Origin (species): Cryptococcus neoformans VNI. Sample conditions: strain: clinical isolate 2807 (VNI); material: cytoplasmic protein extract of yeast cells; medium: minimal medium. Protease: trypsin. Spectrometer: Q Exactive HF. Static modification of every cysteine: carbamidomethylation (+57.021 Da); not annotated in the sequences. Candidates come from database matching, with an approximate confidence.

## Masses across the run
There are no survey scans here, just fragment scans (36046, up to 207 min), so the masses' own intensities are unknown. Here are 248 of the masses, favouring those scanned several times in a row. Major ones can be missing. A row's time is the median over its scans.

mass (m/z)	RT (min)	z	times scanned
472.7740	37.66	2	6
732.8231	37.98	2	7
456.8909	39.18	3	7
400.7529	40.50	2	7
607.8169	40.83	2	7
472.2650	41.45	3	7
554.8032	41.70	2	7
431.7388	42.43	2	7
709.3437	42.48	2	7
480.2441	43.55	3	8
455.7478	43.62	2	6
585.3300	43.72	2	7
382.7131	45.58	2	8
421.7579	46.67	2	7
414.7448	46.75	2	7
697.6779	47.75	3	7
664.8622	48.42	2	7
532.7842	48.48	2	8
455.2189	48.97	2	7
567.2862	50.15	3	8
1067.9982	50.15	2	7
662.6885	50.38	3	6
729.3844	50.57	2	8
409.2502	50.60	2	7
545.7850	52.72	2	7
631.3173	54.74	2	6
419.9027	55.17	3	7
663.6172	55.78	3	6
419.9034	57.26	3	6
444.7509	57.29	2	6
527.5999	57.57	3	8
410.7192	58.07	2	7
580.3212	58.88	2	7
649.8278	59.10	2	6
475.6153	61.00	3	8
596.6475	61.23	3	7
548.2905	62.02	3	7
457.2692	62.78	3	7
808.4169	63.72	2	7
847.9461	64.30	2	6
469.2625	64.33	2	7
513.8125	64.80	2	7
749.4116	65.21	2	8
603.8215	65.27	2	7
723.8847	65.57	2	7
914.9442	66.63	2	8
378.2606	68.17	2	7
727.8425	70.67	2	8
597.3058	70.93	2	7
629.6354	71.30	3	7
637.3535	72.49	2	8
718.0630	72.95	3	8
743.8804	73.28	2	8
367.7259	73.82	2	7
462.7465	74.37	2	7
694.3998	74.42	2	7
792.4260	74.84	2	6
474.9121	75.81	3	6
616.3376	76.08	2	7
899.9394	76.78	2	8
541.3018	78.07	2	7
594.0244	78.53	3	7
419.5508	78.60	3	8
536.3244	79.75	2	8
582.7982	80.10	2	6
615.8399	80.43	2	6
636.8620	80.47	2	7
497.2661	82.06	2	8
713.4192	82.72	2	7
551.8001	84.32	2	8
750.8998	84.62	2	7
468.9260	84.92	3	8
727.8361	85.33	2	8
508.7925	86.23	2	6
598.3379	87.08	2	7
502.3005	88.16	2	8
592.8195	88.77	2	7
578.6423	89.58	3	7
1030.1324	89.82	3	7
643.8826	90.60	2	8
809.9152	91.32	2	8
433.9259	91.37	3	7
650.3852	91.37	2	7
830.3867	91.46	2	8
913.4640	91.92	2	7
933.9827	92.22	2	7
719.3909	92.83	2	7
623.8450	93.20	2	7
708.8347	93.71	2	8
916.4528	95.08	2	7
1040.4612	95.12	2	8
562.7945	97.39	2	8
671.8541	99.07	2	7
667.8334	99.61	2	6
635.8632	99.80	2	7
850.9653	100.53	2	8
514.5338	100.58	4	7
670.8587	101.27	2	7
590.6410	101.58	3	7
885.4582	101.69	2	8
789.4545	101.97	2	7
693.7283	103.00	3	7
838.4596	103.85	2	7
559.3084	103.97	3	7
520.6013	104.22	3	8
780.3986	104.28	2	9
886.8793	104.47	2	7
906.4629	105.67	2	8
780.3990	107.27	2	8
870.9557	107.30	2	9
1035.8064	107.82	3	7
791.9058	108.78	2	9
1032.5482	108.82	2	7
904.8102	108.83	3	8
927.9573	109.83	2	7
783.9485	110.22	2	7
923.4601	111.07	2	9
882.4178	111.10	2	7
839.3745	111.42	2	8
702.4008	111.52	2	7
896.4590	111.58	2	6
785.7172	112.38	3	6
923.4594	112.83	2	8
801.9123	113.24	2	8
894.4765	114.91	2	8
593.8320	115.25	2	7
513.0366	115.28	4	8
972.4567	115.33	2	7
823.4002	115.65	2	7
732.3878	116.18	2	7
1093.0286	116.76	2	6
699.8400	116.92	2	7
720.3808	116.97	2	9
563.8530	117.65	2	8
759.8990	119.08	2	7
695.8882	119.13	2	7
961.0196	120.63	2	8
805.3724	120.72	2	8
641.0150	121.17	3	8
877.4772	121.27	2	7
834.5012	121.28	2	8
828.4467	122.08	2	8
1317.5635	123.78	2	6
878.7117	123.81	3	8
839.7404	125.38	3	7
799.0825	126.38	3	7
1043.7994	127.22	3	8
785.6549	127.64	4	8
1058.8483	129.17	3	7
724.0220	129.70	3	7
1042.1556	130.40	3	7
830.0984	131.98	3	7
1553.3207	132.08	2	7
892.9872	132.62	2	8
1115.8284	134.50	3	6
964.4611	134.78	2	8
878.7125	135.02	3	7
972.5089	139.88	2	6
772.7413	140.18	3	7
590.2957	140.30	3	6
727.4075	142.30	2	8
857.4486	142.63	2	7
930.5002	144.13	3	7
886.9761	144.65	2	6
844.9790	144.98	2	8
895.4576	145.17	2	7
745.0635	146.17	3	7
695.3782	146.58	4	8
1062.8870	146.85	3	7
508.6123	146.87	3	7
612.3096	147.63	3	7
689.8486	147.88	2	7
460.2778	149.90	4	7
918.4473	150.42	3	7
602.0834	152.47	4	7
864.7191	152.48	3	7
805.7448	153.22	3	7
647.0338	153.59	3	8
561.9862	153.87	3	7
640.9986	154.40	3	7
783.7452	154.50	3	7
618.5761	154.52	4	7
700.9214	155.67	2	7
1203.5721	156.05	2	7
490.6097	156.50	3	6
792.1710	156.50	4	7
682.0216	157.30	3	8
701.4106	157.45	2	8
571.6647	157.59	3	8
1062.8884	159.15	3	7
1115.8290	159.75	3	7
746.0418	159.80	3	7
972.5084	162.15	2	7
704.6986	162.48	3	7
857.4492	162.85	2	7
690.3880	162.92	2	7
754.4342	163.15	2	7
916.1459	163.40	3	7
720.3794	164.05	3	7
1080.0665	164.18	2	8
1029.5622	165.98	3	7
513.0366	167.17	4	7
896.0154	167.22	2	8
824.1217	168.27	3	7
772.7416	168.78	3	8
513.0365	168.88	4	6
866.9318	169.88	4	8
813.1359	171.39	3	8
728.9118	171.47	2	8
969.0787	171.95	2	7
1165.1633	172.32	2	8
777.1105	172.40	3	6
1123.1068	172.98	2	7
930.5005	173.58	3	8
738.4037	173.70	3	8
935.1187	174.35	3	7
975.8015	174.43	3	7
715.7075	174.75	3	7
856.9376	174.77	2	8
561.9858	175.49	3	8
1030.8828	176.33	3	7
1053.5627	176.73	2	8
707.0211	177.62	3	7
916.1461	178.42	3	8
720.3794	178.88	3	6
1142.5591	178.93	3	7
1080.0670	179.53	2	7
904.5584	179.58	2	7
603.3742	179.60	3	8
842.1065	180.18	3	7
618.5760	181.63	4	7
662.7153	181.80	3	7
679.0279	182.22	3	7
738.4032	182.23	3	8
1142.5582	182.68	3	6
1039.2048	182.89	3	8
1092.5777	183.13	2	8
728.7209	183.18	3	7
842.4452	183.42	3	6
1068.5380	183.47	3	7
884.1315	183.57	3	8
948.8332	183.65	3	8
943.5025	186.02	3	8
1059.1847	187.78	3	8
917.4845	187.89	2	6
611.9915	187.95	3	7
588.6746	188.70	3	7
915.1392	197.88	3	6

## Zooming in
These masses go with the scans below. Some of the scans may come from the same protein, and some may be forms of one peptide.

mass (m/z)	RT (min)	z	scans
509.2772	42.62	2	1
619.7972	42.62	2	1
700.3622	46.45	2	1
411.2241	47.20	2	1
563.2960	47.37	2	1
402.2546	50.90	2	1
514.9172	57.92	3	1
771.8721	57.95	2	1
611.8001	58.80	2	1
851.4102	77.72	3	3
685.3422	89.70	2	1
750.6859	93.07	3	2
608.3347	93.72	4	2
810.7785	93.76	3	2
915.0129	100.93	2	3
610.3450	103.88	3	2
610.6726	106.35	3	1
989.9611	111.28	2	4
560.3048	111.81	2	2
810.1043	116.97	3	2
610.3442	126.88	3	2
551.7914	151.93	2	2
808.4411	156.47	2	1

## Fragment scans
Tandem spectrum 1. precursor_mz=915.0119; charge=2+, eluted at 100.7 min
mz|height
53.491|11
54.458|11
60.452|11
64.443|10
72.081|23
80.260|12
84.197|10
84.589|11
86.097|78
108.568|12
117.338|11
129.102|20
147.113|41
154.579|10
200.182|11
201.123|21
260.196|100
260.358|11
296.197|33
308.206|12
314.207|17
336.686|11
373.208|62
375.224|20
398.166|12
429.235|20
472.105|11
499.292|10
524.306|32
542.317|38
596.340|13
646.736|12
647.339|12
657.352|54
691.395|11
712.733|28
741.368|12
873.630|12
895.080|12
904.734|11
Putative peptide: ISILDLQNFKPGQDIK
Match confidence: fairly confident
Other possibilities: none
Protein: Aconitate hydratase, mitochondrial (CNAG_01137, J9VL89)
Annotated peaks: 260.196 (y2), 86.097 (imm. L/I), 657.352 (y6), 147.113 (y1), 542.317 (b5), 296.197 (b3-18), 524.306 (b5-18), 201.123 (b2), 429.235 (int. SILD), 375.224 (y3), 129.102 (y1-18), 314.207 (b3), 398.166 (int. PGQD)

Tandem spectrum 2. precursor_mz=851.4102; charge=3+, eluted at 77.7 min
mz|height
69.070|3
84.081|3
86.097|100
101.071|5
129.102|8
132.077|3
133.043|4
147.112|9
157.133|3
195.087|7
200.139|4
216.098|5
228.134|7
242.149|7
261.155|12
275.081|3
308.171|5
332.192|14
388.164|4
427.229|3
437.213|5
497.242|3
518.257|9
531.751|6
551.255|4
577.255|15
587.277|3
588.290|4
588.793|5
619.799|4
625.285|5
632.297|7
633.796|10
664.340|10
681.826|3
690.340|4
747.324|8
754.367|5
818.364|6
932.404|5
Putative peptide: GHLENISQNCLIGAINADNGEANK
Match confidence: confident
Other possibilities: none
Protein: Aconitate hydratase, mitochondrial (CNAG_01137, J9VL89)
Annotated peaks: 86.097 (imm. L/I), 577.255 (b10^2), 332.192 (y3), 261.155 (y2), 633.796 (b11^2), 664.340 (b6), 147.112 (y1), 518.257 (y5), 129.102 (y1-18), 747.324 (y7), 228.134 (int. NI), 632.297 (y6), 195.087 (b2), 242.149 (int. IGA), 818.364 (y8), 216.098 (int. SQ), 101.071 (imm. Q), 625.285 (b11-17^2), 308.171 (b3), 437.213 (b4), 932.404 (y9), 754.367 (b14^2), 133.043 (imm. C(cam)), 200.139 (int. NI-28), 690.340 (b12^2), 388.164 (int. NCL), 551.255 (b5), 275.081 (int. NC), 681.826 (b12-17^2), 587.277 (y12^2), 497.242 (b9^2), 84.081 (imm. K-17)

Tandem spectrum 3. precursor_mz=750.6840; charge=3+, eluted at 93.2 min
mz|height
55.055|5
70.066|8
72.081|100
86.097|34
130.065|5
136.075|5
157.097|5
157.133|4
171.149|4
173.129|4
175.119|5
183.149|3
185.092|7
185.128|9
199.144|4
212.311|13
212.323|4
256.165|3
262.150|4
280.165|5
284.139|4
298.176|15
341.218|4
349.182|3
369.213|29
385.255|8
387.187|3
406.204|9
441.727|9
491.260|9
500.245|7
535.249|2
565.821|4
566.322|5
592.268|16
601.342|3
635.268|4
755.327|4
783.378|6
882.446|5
Putative peptide: DRDIPWVVVGDENYGEGSSR
Match confidence: confident
Other possibilities: none
Protein: Aconitate hydratase, mitochondrial (CNAG_01137, J9VL89)
Annotated peaks: 72.081 (imm. V), 86.097 (imm. L/I), 592.268 (y6), 406.204 (y4), 491.260 (b8^2), 441.727 (b7^2), 70.066 (imm. P), 500.245 (b4), 783.378 (b6), 882.446 (b7), 157.097 (int. VG), 136.075 (imm. Y), 175.119 (y1), 171.149 (int. VV-28), 199.144 (int. VV), 635.268 (y12^2), 755.327 (y7), 284.139 (int. PW), 262.150 (y2), 256.165 (int. VVG), 349.182 (y3), 535.249 (y5)

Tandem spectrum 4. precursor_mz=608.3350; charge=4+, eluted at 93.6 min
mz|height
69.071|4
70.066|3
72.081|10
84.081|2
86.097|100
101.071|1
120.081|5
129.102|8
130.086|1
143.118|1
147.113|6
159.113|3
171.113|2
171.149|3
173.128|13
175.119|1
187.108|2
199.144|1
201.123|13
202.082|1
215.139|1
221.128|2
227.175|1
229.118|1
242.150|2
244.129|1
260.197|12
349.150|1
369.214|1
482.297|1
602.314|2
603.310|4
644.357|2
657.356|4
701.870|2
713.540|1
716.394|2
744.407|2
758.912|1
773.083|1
Relative to scan 1, the neutral mass is about 601.30 Da heavier. Recurring here: that scan's b2, y1, y2 and y6.
Putative peptide: ISGTDKISILDLQNFKPGQDIK
Match confidence: fairly confident
Other possibilities: none
Protein: Aconitate hydratase, mitochondrial (CNAG_01137, J9VL89)
Annotated peaks: 86.097 (imm. L/I), 201.123 (b2), 173.128 (a2), 260.197 (y2), 129.102 (y1-18), 147.113 (y1), 120.081 (imm. F), 657.356 (y6), 70.066 (imm. P), 701.870 (y12^2), 602.314 (b6), 84.081 (imm. K-17), 242.150 (int. LQ), 644.357 (y11^2), 101.071 (imm. Q), 773.083 (y21^3), 130.086 (y1-17), 227.175 (int. IL), 244.129 (int. DK), 229.118 (int. LD)

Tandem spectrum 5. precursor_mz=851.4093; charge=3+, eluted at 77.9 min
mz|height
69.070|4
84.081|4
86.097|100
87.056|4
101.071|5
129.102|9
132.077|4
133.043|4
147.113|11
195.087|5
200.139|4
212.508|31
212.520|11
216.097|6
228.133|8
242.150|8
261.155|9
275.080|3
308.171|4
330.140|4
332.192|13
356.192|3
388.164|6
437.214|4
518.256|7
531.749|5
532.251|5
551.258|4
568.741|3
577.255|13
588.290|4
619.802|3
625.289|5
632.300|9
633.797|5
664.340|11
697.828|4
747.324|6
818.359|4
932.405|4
Same precursor as scan 2 and at about the same time. Shared peaks include that scan's y1, y2, y3, y5, y6, y7, y8 and y9.
Putative peptide: GHLENISQNCLIGAINADNGEANK
Match confidence: confident
Other possibilities: none
Protein: Aconitate hydratase, mitochondrial (CNAG_01137, J9VL89)
Annotated peaks: 86.097 (imm. L/I), 332.192 (y3), 577.255 (b10^2), 147.113 (y1), 664.340 (b6), 129.102 (y1-18), 261.155 (y2), 632.300 (y6), 228.133 (int. NI), 242.150 (int. IGA), 518.256 (y5), 747.324 (y7), 388.164 (int. NCL), 216.097 (int. SQ), 625.289 (b11-17^2), 195.087 (b2), 101.071 (imm. Q), 633.797 (b11^2), 308.171 (b3), 551.258 (b5), 330.140 (int. SQN), 133.043 (imm. C(cam)), 87.056 (imm. N), 818.359 (y8), 200.139 (int. NI-28), 932.405 (y9), 437.214 (b4), 84.081 (imm. K-17), 356.192 (int. GAIN), 275.080 (int. NC), 568.741 (b10-17^2)

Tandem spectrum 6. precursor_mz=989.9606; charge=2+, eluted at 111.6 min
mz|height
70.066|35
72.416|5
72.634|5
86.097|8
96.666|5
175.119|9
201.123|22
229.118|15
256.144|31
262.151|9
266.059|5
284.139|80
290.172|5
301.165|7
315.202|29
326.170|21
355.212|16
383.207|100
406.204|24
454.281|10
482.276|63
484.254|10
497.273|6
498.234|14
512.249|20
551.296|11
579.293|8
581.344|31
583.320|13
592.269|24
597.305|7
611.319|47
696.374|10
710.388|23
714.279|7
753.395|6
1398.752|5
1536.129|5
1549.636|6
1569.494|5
Relative to scan 3, the neutral mass is about 271.12 Da lighter. Recurring here: scan 3's y1, y2, y4 and y6. Shifted by that mass: that scan's b4 to 229.118 (b2 here), b6 to 512.249 (b4 here), b7 to 611.319 (b5 here).
Putative peptide: DIPWVVVGDENYGEGSSR
Match confidence: confident
Other possibilities: none
Protein: Aconitate hydratase, mitochondrial (CNAG_01137, J9VL89)
Annotated peaks: 383.207 (int. PWV), 482.276 (int. PWVV), 611.319 (b5), 70.066 (imm. P), 581.344 (int. PWVVV), 592.269 (y6), 406.204 (y4), 710.388 (b6), 201.123 (a2), 326.170 (b3), 512.249 (b4), 229.118 (b2), 583.320 (a5), 484.254 (a4), 262.151 (y2), 175.119 (y1), 86.097 (imm. L/I)

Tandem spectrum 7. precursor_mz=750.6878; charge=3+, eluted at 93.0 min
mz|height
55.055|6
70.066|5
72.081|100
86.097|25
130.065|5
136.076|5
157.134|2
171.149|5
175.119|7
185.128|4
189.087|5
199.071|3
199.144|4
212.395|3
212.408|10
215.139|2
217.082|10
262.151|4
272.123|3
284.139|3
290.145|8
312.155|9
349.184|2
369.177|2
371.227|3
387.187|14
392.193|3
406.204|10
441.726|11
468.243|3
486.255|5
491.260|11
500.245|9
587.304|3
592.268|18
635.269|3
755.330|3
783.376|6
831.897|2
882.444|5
The same precursor as scan 3 and at about the same time. Recurring here: that scan's b8^2, y1, y2, y3, y4, y6, y7 and y12^2.
Putative peptide: DRDIPWVVVGDENYGEGSSR
Match confidence: confident
Other possibilities: none
Protein: Aconitate hydratase, mitochondrial (CNAG_01137, J9VL89)
Annotated peaks: 72.081 (imm. V), 86.097 (imm. L/I), 592.268 (y6), 441.726 (b7^2), 491.260 (b8^2), 406.204 (y4), 500.245 (b4), 290.145 (b5-18^2), 175.119 (y1), 783.376 (b6), 171.149 (int. VV-28), 882.444 (b7), 70.066 (imm. P), 136.076 (imm. Y), 199.144 (int. VV), 262.151 (y2), 272.123 (int. VGD), 284.139 (int. PW), 755.330 (y7), 635.269 (y12^2), 392.193 (b6^2), 349.184 (y3)

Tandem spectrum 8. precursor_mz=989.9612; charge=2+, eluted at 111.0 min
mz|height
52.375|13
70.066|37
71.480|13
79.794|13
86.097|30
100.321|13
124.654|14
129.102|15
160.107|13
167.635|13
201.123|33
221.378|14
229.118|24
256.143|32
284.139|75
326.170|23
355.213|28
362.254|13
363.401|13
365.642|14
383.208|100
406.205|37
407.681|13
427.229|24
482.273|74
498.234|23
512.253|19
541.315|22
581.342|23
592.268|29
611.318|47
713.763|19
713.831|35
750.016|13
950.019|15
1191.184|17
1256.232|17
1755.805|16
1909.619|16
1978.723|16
The same precursor as scan 6. Shared peaks include that scan's b2, b3, b4, b5, y4 and y6.
Putative peptide: DIPWVVVGDENYGEGSSR
Match confidence: fairly confident
Other possibilities: none
Protein: Aconitate hydratase, mitochondrial (CNAG_01137, J9VL89)
Annotated peaks: 383.208 (int. PWV), 482.273 (int. PWVV), 611.318 (b5), 406.205 (y4), 70.066 (imm. P), 201.123 (a2), 86.097 (imm. L/I), 592.268 (y6), 229.118 (b2), 581.342 (int. PWVVV), 326.170 (b3), 512.253 (b4)

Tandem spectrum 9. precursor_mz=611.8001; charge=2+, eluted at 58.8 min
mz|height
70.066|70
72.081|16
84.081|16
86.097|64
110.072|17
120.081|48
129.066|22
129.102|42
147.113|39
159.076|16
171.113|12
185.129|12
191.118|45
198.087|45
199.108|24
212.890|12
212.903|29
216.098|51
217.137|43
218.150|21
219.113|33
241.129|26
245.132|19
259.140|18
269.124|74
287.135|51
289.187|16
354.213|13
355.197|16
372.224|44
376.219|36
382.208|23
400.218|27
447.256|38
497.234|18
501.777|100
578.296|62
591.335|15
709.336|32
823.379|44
Putative peptide: AGSALNMMASAAK
Match confidence: confident
Other possibilities: none
Protein: Aconitate hydratase, mitochondrial (CNAG_01137, J9VL89)
Annotated peaks: 269.124 (b4-18), 86.097 (imm. L/I), 578.296 (y6), 287.135 (b4), 216.098 (b3), 198.087 (b3-18), 372.224 (a5), 823.379 (y8), 129.102 (y1-18), 147.113 (y1), 447.256 (y5), 376.219 (y4), 709.336 (y7), 400.218 (b5), 382.208 (b5-18), 129.066 (b2), 218.150 (y2), 259.140 (a4), 497.234 (b6-17), 84.081 (imm. K-17), 159.076 (int. SA), 289.187 (y3), 185.129 (int. AL)

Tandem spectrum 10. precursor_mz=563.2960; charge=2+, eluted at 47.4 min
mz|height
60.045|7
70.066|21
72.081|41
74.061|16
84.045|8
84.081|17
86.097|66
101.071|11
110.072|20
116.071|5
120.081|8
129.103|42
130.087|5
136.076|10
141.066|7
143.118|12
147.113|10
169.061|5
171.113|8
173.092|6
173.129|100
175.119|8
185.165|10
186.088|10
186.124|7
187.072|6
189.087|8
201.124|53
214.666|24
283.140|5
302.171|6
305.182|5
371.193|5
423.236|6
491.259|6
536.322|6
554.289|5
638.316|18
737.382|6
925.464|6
Putative peptide: TVTSVAFDGTK
Match confidence: confident
Other possibilities: none
Protein: U3 small nucleolar RNA-associated protein 15 (CNAG_00775, J9VHR4)
Annotated peaks: 173.129 (a2), 201.124 (b2), 129.103 (y1-18), 72.081 (imm. V), 638.316 (y6), 84.081 (imm. K-17), 74.061 (a1), 143.118 (int. VA-28), 147.113 (y1), 189.087 (int. TS), 171.113 (int. VA), 120.081 (imm. F), 60.045 (imm. S), 925.464 (y9), 302.171 (b3), 737.382 (y7), 305.182 (y3), 371.193 (b4-18), 554.289 (precursor-18^2), 130.087 (y1-17)

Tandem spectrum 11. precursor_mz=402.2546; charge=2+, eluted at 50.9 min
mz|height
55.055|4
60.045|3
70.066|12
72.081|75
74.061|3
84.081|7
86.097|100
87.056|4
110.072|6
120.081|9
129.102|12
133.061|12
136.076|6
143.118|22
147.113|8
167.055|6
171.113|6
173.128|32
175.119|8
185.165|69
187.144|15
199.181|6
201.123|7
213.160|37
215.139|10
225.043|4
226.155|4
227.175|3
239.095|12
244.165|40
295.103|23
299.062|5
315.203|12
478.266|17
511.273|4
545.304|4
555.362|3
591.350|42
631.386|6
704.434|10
Putative peptide: VLIYAPK
Match confidence: confident
Other possibilities: none
Protein: U3 small nucleolar RNA-associated protein 15 (CNAG_00775, J9VHR4)
Annotated peaks: 86.097 (imm. L/I), 72.081 (imm. V), 185.165 (a2), 591.350 (y5), 244.165 (y2), 213.160 (b2), 478.266 (y4), 70.066 (imm. P), 315.203 (y3), 129.102 (y1-18), 704.434 (y6), 147.113 (y1), 84.081 (imm. K-17), 199.181 (int. LI-28), 136.076 (imm. Y), 226.155 (y2-18), 227.175 (int. LI)

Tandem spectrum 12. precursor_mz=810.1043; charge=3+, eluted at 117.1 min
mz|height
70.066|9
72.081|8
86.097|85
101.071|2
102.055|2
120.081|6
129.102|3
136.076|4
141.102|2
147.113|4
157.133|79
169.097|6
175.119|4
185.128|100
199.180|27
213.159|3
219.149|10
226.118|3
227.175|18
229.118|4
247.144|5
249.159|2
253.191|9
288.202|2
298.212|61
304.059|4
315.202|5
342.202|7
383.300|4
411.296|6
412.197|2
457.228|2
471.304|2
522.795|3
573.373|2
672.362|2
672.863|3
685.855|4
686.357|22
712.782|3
Putative peptide: AILLDDSSVVEEIPAEYLRPAK
Match confidence: fairly confident
Other possibilities: none
Protein: Transcription elongation factor SPT5 (CNAG_00641, J9VJH9)
Annotated peaks: 185.128 (b2), 86.097 (imm. L/I), 157.133 (a2), 298.212 (b3), 199.180 (int. IL-28), 227.175 (int. IL), 70.066 (imm. P), 72.081 (imm. V), 342.202 (int. LLD), 411.296 (b4), 169.097 (int. PA), 315.202 (y3), 383.300 (a4), 136.076 (imm. Y), 147.113 (y1), 229.118 (int. LD), 129.102 (y1-18), 522.795 (y9^2), 141.102 (int. PA-28), 457.228 (int. LLDD), 102.055 (imm. E), 471.304 (y4)

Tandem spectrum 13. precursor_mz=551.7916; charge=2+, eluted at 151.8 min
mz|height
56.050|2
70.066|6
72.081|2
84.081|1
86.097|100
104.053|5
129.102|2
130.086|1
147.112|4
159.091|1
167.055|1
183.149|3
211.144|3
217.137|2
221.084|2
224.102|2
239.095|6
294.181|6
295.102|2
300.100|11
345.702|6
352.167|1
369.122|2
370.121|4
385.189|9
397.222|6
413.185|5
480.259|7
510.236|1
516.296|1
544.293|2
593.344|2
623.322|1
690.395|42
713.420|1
Putative peptide: [Gln->pyro-Glu]-QGMLPLWFK
Match confidence: confident
Other possibilities: none
Protein: Aconitate hydratase, mitochondrial (CNAG_01137, J9VL89)
Annotated peaks: 86.097 (imm. L/I), 690.395 (y5), 300.100 (b3), 385.189 (a4), 480.259 (y3), 70.066 (imm. P), 294.181 (y2), 397.222 (int. PLW), 345.702 (y5^2), 104.053 (imm. M), 413.185 (b4), 147.112 (y1), 211.144 (int. LP), 183.149 (int. LP-28), 593.344 (y4), 544.293 (int. PLWF), 129.102 (y1-18), 159.091 (imm. W), 623.322 (b6), 510.236 (b5), 130.086 (y1-17), 84.081 (imm. K-17)

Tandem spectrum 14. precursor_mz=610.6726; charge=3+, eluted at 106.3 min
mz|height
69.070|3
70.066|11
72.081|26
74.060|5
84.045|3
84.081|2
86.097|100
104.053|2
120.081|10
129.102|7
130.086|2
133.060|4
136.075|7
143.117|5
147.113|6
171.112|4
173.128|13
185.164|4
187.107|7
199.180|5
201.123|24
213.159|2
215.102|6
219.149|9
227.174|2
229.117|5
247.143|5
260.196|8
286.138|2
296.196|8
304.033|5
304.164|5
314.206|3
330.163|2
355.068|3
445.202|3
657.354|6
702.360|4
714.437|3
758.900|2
Putative peptide: ISILDLQN[Deamidated]FKPGQDIK
Match confidence: tentative
Other possibilities: ISILDLQ[Deamidated]NFKPGQDIK - doubtful
These differ only in where the modification sits.
Protein: Aconitate hydratase, mitochondrial (CNAG_01137, J9VL89), if the peptide is right
Annotated peaks (first sequence): 86.097 (imm. L/I), 201.123 (b2), 173.128 (a2), 70.066 (imm. P), 120.081 (imm. F), 296.196 (b3-18), 260.196 (y2), 129.102 (y1-18), 147.113 (y1), 657.354 (y6), 74.060 (y1^2), 199.180 (int. IL-28), 229.117 (int. LD), 702.360 (y12^2), 84.045 (imm. Q-17), 314.206 (b3), 227.174 (int. IL), 84.081 (imm. K-17), 758.900 (y13^2), 130.086 (y1-17)

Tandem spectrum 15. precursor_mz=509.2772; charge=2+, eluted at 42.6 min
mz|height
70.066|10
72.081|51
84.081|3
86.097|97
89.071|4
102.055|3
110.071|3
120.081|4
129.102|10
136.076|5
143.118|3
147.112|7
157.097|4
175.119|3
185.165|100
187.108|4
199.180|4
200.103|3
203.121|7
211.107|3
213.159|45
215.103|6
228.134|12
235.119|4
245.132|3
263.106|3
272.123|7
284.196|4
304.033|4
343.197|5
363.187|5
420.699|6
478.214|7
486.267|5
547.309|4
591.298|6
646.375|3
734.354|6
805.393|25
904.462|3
Putative peptide: LVDQGSRSR
Match confidence: doubtful
Other possibilities: none
Protein: Phosphodiesterase (CNAG_07470, J9VKH8), if the peptide is right
Annotated peaks: 185.165 (a2), 86.097 (imm. L/I), 72.081 (imm. V), 213.159 (b2), 805.393 (y7), 215.103 (int. VD), 187.108 (int. VD-28), 904.462 (y8), 175.119 (y1)

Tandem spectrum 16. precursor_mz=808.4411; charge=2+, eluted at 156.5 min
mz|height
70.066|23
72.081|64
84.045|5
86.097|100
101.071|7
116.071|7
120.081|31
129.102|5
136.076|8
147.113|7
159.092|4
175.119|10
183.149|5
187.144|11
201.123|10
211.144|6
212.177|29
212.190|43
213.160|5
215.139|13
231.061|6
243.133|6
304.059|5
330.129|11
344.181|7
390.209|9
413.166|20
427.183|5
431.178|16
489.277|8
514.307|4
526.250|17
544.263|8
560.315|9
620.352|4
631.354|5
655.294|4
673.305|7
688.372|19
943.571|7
Putative peptide: DDVTLEPILNFLAR
Match confidence: confident
Other possibilities: none
Protein: U3 small nucleolar RNA-associated protein 15 (CNAG_00775, J9VHR4)
Annotated peaks: 86.097 (imm. L/I), 72.081 (imm. V), 120.081 (imm. F), 70.066 (imm. P), 413.166 (b4-18), 526.250 (b5-18), 431.178 (b4), 215.139 (int. TL), 330.129 (b3), 187.144 (int. TL-28), 175.119 (y1), 201.123 (int. VT), 489.277 (y4-17), 544.263 (b5), 943.571 (y8), 673.305 (b6), 344.181 (int. TLE), 211.144 (int. PI), 231.061 (b2), 243.133 (int. LE), 183.149 (int. PI-28), 84.045 (imm. E-18), 620.352 (y5), 655.294 (b6-18)

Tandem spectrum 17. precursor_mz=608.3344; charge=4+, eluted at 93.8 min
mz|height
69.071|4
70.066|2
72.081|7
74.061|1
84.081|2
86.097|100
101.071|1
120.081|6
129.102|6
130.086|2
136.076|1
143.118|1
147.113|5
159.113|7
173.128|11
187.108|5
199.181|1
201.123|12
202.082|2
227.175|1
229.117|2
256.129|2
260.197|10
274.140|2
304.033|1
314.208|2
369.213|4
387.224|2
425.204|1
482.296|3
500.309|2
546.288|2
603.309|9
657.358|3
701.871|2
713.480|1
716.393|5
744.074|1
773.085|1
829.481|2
The same precursor as scan 4 and at about the same time. Recurring here: scan 4's b2, y1, y2, y6, y12^2 and y21^3.
Putative peptide: ISGTDKISILDLQNFKPGQDIK
Match confidence: fairly confident
Other possibilities: none
Protein: Aconitate hydratase, mitochondrial (CNAG_01137, J9VL89)
Annotated peaks: 86.097 (imm. L/I), 201.123 (b2), 173.128 (a2), 260.197 (y2), 129.102 (y1-18), 120.081 (imm. F), 147.113 (y1), 657.358 (y6), 229.117 (int. LD), 314.208 (int. ISI), 701.871 (y12^2), 130.086 (y1-17), 70.066 (imm. P), 84.081 (imm. K-17), 199.181 (int. IL-28), 101.071 (imm. Q), 227.175 (int. IL), 773.085 (y21^3), 74.061 (y1^2), 744.074 (y20^3)
Probable second peptide in the scan: SVSLLLGEELR (2+), giving 187.108 (b2), 274.140 (b3), 387.224 (b4), 500.309 (b5), 546.288 (y4), 603.309 (y5), 716.393 (y6), 829.481 (y7)

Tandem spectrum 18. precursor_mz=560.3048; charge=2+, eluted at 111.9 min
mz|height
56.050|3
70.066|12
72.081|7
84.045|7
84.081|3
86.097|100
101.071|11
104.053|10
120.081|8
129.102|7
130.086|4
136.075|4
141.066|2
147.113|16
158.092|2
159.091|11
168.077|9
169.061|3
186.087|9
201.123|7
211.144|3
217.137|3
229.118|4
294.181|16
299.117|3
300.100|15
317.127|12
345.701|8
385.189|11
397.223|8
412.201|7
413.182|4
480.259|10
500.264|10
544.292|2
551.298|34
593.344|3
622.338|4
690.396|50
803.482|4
Compared with scan 13, the neutral mass is about 17.03 Da heavier. The peaks in common include that scan's y1, y2, y3, y4, y5 and y5^2. Moved by the same mass: scan 13's b3 to 317.127.
Putative peptide: QGMLPLWFK
Match confidence: confident
Other possibilities: none
Protein: Aconitate hydratase, mitochondrial (CNAG_01137, J9VL89)
Annotated peaks: 86.097 (imm. L/I), 690.396 (y5), 551.298 (precursor-18^2), 294.181 (y2), 147.113 (y1), 300.100 (b3-17), 70.066 (imm. P), 317.127 (b3), 159.091 (imm. W), 101.071 (a1), 104.053 (imm. M), 480.259 (y3), 186.087 (b2), 168.077 (b2-18), 120.081 (imm. F), 397.223 (int. PLW), 345.701 (y5^2), 129.102 (y1-18), 412.201 (b4-18), 84.045 (imm. Q-17), 130.086 (y1-17), 413.182 (b4-17), 622.338 (b6-18), 803.482 (y6), 593.344 (y4), 84.081 (imm. K-17), 211.144 (int. LP), 299.117 (b3-18), 169.061 (b2-17), 158.092 (a2), 544.292 (int. PLWF)

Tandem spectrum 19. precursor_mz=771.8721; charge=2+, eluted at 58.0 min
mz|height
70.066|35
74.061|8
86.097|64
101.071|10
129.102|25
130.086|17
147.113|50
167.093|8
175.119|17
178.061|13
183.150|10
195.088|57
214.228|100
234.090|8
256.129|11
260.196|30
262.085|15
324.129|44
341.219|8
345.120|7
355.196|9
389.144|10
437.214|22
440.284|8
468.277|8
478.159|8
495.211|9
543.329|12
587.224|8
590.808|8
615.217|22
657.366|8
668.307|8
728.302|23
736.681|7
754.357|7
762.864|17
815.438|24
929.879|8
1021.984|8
Putative peptide: CTTDHISAGGPWLK
Match confidence: confident
Other possibilities: none
Protein: Aconitate hydratase, mitochondrial (CNAG_01137, J9VL89)
Annotated peaks: 86.097 (imm. L/I), 147.113 (y1), 70.066 (imm. P), 260.196 (y2), 129.102 (y1-18), 815.438 (y8), 728.302 (b6), 615.217 (b5), 130.086 (y1-17), 762.864 (precursor-18^2), 262.085 (b2), 543.329 (y4), 587.224 (a5), 657.366 (y6), 590.808 (y11^2), 74.061 (imm. T), 234.090 (a2), 478.159 (b4), 345.120 (b3-18)

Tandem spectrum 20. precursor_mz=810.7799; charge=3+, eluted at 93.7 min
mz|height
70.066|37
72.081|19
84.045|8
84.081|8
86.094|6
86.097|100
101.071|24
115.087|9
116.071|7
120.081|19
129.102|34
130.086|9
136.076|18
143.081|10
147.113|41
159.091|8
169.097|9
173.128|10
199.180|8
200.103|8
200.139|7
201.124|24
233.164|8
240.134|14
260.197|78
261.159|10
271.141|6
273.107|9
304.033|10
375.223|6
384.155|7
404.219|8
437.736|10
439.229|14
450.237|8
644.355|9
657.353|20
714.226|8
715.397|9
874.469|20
The same neutral mass as scan 4, at another charge and at about the same time. Recurring here: that scan's b2, y1, y2, y6 and y11^2.
Putative peptide: ISGTDKISILDLQNFKPGQDIK
Match confidence: fairly confident
Other possibilities: none
Protein: Aconitate hydratase, mitochondrial (CNAG_01137, J9VL89)
Annotated peaks: 86.097 (imm. L/I), 260.197 (y2), 147.113 (y1), 70.066 (imm. P), 129.102 (y1-18), 201.124 (b2), 101.071 (imm. Q), 657.353 (y6), 120.081 (imm. F), 240.134 (b3-18), 173.128 (a2), 130.086 (y1-17), 715.397 (b7), 644.355 (y11^2), 84.081 (imm. K-17), 84.045 (imm. Q-17), 375.223 (y3)

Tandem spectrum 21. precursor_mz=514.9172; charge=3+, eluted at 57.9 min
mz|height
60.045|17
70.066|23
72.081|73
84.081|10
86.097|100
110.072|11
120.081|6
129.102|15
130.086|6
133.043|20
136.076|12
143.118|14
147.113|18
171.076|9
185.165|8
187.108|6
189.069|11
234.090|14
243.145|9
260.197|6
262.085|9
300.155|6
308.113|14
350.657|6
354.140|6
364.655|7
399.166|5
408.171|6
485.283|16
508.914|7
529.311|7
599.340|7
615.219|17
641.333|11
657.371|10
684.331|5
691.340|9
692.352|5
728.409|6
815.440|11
The same neutral mass as scan 19, at another charge and at about the same time. The peaks in common include scan 19's b2, b5, y1, y2, y6 and y8.
Putative peptide: CTTDHISAGGPWLK
Match confidence: confident
Other possibilities: none
Protein: Aconitate hydratase, mitochondrial (CNAG_01137, J9VL89)
Annotated peaks: 86.097 (imm. L/I), 70.066 (imm. P), 133.043 (a1), 147.113 (y1), 60.045 (imm. S), 615.219 (b5), 129.102 (y1-18), 308.113 (b5^2), 234.090 (a2), 815.440 (y8), 641.333 (y12^2), 110.072 (imm. H), 657.371 (y6), 84.081 (imm. K-17), 262.085 (b2), 364.655 (b6^2), 508.914 (precursor-18^3), 408.171 (b7^2), 130.086 (y1-17), 260.197 (y2), 728.409 (y7), 354.140 (int. TDH), 399.166 (b7-18^2)

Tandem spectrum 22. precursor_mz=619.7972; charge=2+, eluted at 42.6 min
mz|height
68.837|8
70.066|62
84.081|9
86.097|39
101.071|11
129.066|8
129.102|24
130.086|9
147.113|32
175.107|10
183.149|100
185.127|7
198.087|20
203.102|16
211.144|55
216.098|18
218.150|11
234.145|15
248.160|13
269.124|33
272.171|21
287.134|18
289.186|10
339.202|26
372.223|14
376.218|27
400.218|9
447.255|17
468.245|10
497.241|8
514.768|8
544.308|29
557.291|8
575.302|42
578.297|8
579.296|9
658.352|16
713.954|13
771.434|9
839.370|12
Compared with scan 9, this peptide measures about 15.99 Da heavier. The peaks in common include that scan's b4, b5, y1, y2, y3, y4, y5 and y6. Moved by the same mass: that scan's y8 to 839.370.
Putative peptide: AGSALNM[Oxidation]MASAAK
Match confidence: fairly confident
Other possibilities: none
Protein: Aconitate hydratase, mitochondrial (CNAG_01137, J9VL89)
Annotated peaks: 86.097 (imm. L/I), 269.124 (b4-18), 147.113 (y1), 376.218 (y4), 129.102 (y1-18), 198.087 (b3-18), 287.134 (b4), 216.098 (b3), 447.255 (y5), 372.223 (a5), 839.370 (y8), 101.071 (a2), 218.150 (y2), 289.186 (y3), 84.081 (imm. K-17), 400.218 (b5), 130.086 (y1-17), 578.297 (y6), 129.066 (b2)

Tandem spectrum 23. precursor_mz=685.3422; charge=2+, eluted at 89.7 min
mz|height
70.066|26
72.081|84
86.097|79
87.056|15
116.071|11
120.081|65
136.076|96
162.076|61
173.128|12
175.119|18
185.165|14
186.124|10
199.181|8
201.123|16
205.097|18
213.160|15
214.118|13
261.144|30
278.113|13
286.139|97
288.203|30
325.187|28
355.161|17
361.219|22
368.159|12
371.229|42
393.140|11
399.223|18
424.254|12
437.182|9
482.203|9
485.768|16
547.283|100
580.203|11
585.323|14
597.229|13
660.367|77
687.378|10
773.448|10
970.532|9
Putative peptide: FGYNDIIGESVR
Match confidence: confident
Other possibilities: none
Protein: Transcription elongation factor SPT5 (CNAG_00641, J9VJH9)
Annotated peaks: 547.283 (y5), 136.076 (imm. Y), 72.081 (imm. V), 86.097 (imm. L/I), 660.367 (y6), 120.081 (imm. F), 361.219 (y3), 175.119 (y1), 205.097 (b2), 87.056 (imm. N), 597.229 (b5), 278.113 (int. YN), 368.159 (b3), 580.203 (b5-17), 393.140 (int. YND), 773.448 (y7), 482.203 (b4)
Probable second peptide in the scan: LGDLPSVANVDIR (2+), giving 286.139 (b3), 288.203 (y2), 399.223 (b4), 687.378 (y6), 970.532 (y9)

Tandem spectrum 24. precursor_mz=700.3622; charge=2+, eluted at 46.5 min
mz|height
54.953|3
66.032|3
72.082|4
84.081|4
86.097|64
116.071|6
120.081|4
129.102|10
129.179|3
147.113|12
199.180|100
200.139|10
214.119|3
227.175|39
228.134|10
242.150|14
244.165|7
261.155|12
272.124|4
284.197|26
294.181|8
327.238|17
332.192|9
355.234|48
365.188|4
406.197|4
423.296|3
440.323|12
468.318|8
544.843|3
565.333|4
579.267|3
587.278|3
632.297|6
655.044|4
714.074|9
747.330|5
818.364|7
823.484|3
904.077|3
Against scan 5, the neutral mass is about 1152.50 Da lighter. Recurring here: that scan's y1, y2, y3, y6, y7 and y8.
Putative peptide: LIGAINADNGEANK
Match confidence: confident
Other possibilities: none
Protein: Aconitate hydratase, mitochondrial (CNAG_01137, J9VL89)
Annotated peaks: 199.180 (a2), 86.097 (imm. L/I), 355.234 (b4), 227.175 (b2), 284.197 (b3), 327.238 (a4), 242.150 (int. IGA), 147.113 (y1), 261.155 (y2), 440.323 (a5), 129.102 (y1-18), 228.134 (int. IN), 200.139 (int. IN-28), 332.192 (y3), 468.318 (b5), 818.364 (y8), 632.297 (y6), 747.330 (y7), 84.081 (imm. K-17), 565.333 (b6-17), 587.278 (y12^2)

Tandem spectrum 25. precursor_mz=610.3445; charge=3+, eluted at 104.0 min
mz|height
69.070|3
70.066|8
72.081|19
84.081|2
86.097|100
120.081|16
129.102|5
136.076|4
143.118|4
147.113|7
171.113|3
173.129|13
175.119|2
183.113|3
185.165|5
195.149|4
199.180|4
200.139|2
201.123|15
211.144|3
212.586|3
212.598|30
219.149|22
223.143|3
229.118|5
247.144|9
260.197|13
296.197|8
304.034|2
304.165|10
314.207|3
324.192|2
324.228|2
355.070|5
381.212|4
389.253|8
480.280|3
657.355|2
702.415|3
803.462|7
The same neutral mass as scan 1, in a different charge state, but 3 min later. The peaks in common include scan 1's b2, b3, y1, y2 and y6.
Putative peptide: ISILDLQNFKPGQDIK
Match confidence: fairly confident
Other possibilities: none
Protein: Aconitate hydratase, mitochondrial (CNAG_01137, J9VL89)
Annotated peaks: 86.097 (imm. L/I), 120.081 (imm. F), 201.123 (b2), 260.197 (y2), 173.129 (a2), 296.197 (b3-18), 70.066 (imm. P), 147.113 (y1), 129.102 (y1-18), 229.118 (int. LD), 183.113 (b2-18), 314.207 (b3), 657.355 (y6), 84.081 (imm. K-17)

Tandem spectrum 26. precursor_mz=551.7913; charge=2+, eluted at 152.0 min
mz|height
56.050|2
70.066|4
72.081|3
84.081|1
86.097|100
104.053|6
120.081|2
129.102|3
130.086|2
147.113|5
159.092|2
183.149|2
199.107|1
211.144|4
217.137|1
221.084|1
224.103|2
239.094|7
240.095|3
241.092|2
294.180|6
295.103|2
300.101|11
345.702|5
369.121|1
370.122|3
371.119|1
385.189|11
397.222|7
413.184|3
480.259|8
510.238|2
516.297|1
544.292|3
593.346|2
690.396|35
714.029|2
Same precursor as scan 13 and at about the same time. Shared peaks include that scan's b4, b5, y1, y2, y3, y4, y5 and y5^2.
Putative peptide: [Gln->pyro-Glu]-QGMLPLWFK
Match confidence: confident
Other possibilities: none
Protein: Aconitate hydratase, mitochondrial (CNAG_01137, J9VL89)
Annotated peaks: 86.097 (imm. L/I), 690.396 (y5), 300.101 (b3), 385.189 (a4), 480.259 (y3), 397.222 (int. PLW), 294.180 (y2), 104.053 (imm. M), 147.113 (y1), 345.702 (y5^2), 70.066 (imm. P), 211.144 (int. LP), 413.184 (b4), 129.102 (y1-18), 544.292 (int. PLWF), 183.149 (int. LP-28), 159.092 (imm. W), 593.346 (y4), 120.081 (imm. F), 510.238 (b5), 130.086 (y1-17), 84.081 (imm. K-17)

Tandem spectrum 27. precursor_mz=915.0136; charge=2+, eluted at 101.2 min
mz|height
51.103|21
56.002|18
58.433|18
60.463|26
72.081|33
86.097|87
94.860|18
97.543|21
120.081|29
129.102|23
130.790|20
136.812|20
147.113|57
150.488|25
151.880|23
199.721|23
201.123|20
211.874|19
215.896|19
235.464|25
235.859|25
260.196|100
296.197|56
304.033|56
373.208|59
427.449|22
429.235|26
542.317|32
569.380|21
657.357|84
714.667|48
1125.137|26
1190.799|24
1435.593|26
Same neutral mass as scan 25, at another charge, but 3 min earlier. Recurring here: scan 25's b2, y1, y2 and y6.
Putative peptide: ISILDLQNFKPGQDIK
Match confidence: fairly confident
Other possibilities: none
Protein: Aconitate hydratase, mitochondrial (CNAG_01137, J9VL89)
Annotated peaks: 260.196 (y2), 86.097 (imm. L/I), 657.357 (y6), 147.113 (y1), 296.197 (b3-18), 542.317 (b5), 120.081 (imm. F), 429.235 (int. SILD), 129.102 (y1-18), 201.123 (b2)

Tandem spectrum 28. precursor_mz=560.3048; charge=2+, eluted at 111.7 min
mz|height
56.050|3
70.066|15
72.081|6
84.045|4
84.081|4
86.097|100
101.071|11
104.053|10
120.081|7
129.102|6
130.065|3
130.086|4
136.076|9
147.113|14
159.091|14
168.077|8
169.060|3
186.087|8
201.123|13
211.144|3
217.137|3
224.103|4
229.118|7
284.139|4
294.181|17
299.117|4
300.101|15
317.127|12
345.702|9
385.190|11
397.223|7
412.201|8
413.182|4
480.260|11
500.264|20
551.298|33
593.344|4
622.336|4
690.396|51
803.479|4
Same precursor as scan 18 and at about the same time. The peaks in common include that scan's b3, y1, y2, y3, y4, y5, y5^2 and y6.
Putative peptide: QGMLPLWFK
Match confidence: confident
Other possibilities: none
Protein: Aconitate hydratase, mitochondrial (CNAG_01137, J9VL89)
Annotated peaks: 86.097 (imm. L/I), 690.396 (y5), 551.298 (precursor-18^2), 294.181 (y2), 300.101 (b3-17), 70.066 (imm. P), 159.091 (imm. W), 147.113 (y1), 317.127 (b3), 480.260 (y3), 101.071 (a1), 104.053 (imm. M), 345.702 (y5^2), 186.087 (b2), 168.077 (b2-18), 412.201 (b4-18), 120.081 (imm. F), 397.223 (int. PLW), 129.102 (y1-18), 84.045 (imm. Q-17), 130.086 (y1-17), 622.336 (b6-18), 413.182 (b4-17), 803.479 (y6), 299.117 (b3-18), 593.344 (y4), 84.081 (imm. K-17), 211.144 (int. LP), 169.060 (b2-17)

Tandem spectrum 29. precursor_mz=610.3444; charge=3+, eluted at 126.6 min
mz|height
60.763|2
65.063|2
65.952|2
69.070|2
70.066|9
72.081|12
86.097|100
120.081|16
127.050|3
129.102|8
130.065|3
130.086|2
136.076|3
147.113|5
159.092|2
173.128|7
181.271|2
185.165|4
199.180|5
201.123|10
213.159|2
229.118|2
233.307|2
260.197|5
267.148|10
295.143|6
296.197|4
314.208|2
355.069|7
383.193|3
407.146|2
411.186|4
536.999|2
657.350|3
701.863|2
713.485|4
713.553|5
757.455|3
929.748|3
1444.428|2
Same precursor as scan 25, but 23 min later. Recurring here: that scan's b2, b3, y1, y2 and y6.
Putative peptide: ISILDLQNFKPGQDIK
Match confidence: fairly confident
Other possibilities: none
Protein: Aconitate hydratase, mitochondrial (CNAG_01137, J9VL89)
Annotated peaks: 86.097 (imm. L/I), 120.081 (imm. F), 201.123 (b2), 70.066 (imm. P), 129.102 (y1-18), 173.128 (a2), 260.197 (y2), 147.113 (y1), 296.197 (b3-18), 657.350 (y6), 701.863 (y12^2), 229.118 (int. LD), 314.208 (b3), 130.086 (y1-17)

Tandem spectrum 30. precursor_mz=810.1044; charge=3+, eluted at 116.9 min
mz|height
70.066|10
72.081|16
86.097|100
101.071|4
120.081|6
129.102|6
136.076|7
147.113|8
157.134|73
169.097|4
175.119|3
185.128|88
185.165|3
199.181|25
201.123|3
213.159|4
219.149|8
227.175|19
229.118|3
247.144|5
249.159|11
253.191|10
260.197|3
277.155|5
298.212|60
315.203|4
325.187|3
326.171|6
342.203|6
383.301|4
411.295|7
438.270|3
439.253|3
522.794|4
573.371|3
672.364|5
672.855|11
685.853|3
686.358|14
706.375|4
Same precursor as scan 12 and at about the same time. Recurring here: scan 12's b2, b3, b4, y1, y3 and y9^2.
Putative peptide: AILLDDSSVVEEIPAEYLRPAK
Match confidence: fairly confident
Other possibilities: none
Protein: Transcription elongation factor SPT5 (CNAG_00641, J9VJH9)
Annotated peaks: 86.097 (imm. L/I), 185.128 (b2), 157.134 (a2), 298.212 (b3), 199.181 (int. IL-28), 227.175 (int. IL), 72.081 (imm. V), 249.159 (int. YL-28), 70.066 (imm. P), 147.113 (y1), 411.295 (b4), 136.076 (imm. Y), 129.102 (y1-18), 342.203 (int. LLD), 277.155 (int. YL), 383.301 (a4), 169.097 (int. PA), 522.794 (y9^2), 315.203 (y3), 229.118 (int. LD), 201.123 (y2-17)

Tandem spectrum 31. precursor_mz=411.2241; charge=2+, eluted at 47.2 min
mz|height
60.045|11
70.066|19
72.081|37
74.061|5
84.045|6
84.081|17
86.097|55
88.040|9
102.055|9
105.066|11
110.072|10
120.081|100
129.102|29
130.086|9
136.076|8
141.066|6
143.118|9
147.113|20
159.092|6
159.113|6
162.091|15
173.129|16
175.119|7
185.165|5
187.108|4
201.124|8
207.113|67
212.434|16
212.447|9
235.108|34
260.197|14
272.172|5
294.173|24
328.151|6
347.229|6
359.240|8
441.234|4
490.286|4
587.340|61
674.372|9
Putative peptide: FSPTLEK
Match confidence: leaning
Other possibilities: none
Protein: Nicotinate (Nicotinamide) nucleotide adenylyltransferase (CNAG_07694, J9VPT1), if the peptide is right
Annotated peaks: 120.081 (imm. F), 207.113 (a2), 587.340 (y5), 86.097 (imm. L/I), 235.108 (b2), 129.102 (y1-18), 294.173 (y5^2), 147.113 (y1), 70.066 (imm. P), 84.081 (imm. K-17), 60.045 (imm. S), 130.086 (y1-17), 102.055 (imm. E), 674.372 (y6), 84.045 (imm. E-18), 74.061 (imm. T), 490.286 (y4), 441.234 (int. PTLE)

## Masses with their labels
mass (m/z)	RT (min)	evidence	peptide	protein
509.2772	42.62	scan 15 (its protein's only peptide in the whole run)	LVDQGSRSR (only a guess)	Phosphodiesterase (J9VKH8), if the peptide is right (rests on one peptide)
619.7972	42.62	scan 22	AGSALNM[Oxidation]MASAAK	Aconitate hydratase, mitochondrial (J9VL89)
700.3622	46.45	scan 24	LIGAINADNGEANK	Aconitate hydratase, mitochondrial (J9VL89)
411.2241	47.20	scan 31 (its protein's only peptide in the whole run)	FSPTLEK (uncertain)	Nicotinate (Nicotinamide) nucleotide adenylyltransferase (J9VPT1), if the peptide is right (rests on one peptide)
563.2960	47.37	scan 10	TVTSVAFDGTK	U3 small nucleolar RNA-associated protein 15 (J9VHR4)
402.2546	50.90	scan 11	VLIYAPK	U3 small nucleolar RNA-associated protein 15 (J9VHR4)
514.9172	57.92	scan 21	CTTDHISAGGPWLK	Aconitate hydratase, mitochondrial (J9VL89)
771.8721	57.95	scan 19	CTTDHISAGGPWLK	Aconitate hydratase, mitochondrial (J9VL89)
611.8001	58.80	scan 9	AGSALNMMASAAK	Aconitate hydratase, mitochondrial (J9VL89)
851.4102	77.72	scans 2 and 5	GHLENISQNCLIGAINADNGEANK	Aconitate hydratase, mitochondrial (J9VL89)
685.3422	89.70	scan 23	FGYNDIIGESVR	Transcription elongation factor SPT5 (J9VJH9)
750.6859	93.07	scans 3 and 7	DRDIPWVVVGDENYGEGSSR	Aconitate hydratase, mitochondrial (J9VL89)
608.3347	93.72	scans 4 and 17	ISGTDKISILDLQNFKPGQDIK	Aconitate hydratase, mitochondrial (J9VL89)
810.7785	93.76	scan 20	ISGTDKISILDLQNFKPGQDIK	Aconitate hydratase, mitochondrial (J9VL89)
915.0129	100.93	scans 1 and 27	ISILDLQNFKPGQDIK	Aconitate hydratase, mitochondrial (J9VL89)
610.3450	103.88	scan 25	ISILDLQNFKPGQDIK	Aconitate hydratase, mitochondrial (J9VL89)
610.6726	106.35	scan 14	ISILDLQN[Deamidated]FKPGQDIK (only a guess)	Aconitate hydratase, mitochondrial (J9VL89), if the peptide is right
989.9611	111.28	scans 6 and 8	DIPWVVVGDENYGEGSSR	Aconitate hydratase, mitochondrial (J9VL89)
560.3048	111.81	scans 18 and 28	QGMLPLWFK	Aconitate hydratase, mitochondrial (J9VL89)
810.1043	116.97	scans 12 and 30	AILLDDSSVVEEIPAEYLRPAK	Transcription elongation factor SPT5 (J9VJH9)
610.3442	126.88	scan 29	ISILDLQNFKPGQDIK	Aconitate hydratase, mitochondrial (J9VL89)
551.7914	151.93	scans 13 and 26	[Gln->pyro-Glu]-QGMLPLWFK	Aconitate hydratase, mitochondrial (J9VL89)
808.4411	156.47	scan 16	DDVTLEPILNFLAR	U3 small nucleolar RNA-associated protein 15 (J9VHR4)

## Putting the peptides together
- Scans 1, 2, 3, 4, 5, 6, 7, 8, 9, 13, 17, 18, 19, 20, 21, 22, 24, 25, 26, 27, 28 and 29: 9 peptides of Aconitate hydratase, mitochondrial (CNAG_01137, J9VL89). These scans cover residues 597-610, 613-636, 657-676, 707-715, 723-744 and 773-785 of its 792 residues. Scan 14 may belong here too.
- Scans 10, 11 and 16: 3 peptides of U3 small nucleolar RNA-associated protein 15 (CNAG_00775, J9VHR4). These scans cover residues 62-68, 254-264 and 436-449 of its 523 residues.
- Scans 12, 23 and 30: 2 peptides of Transcription elongation factor SPT5 (CNAG_00641, J9VJH9). These scans cover residues 1061-1094 of its 1151 residues.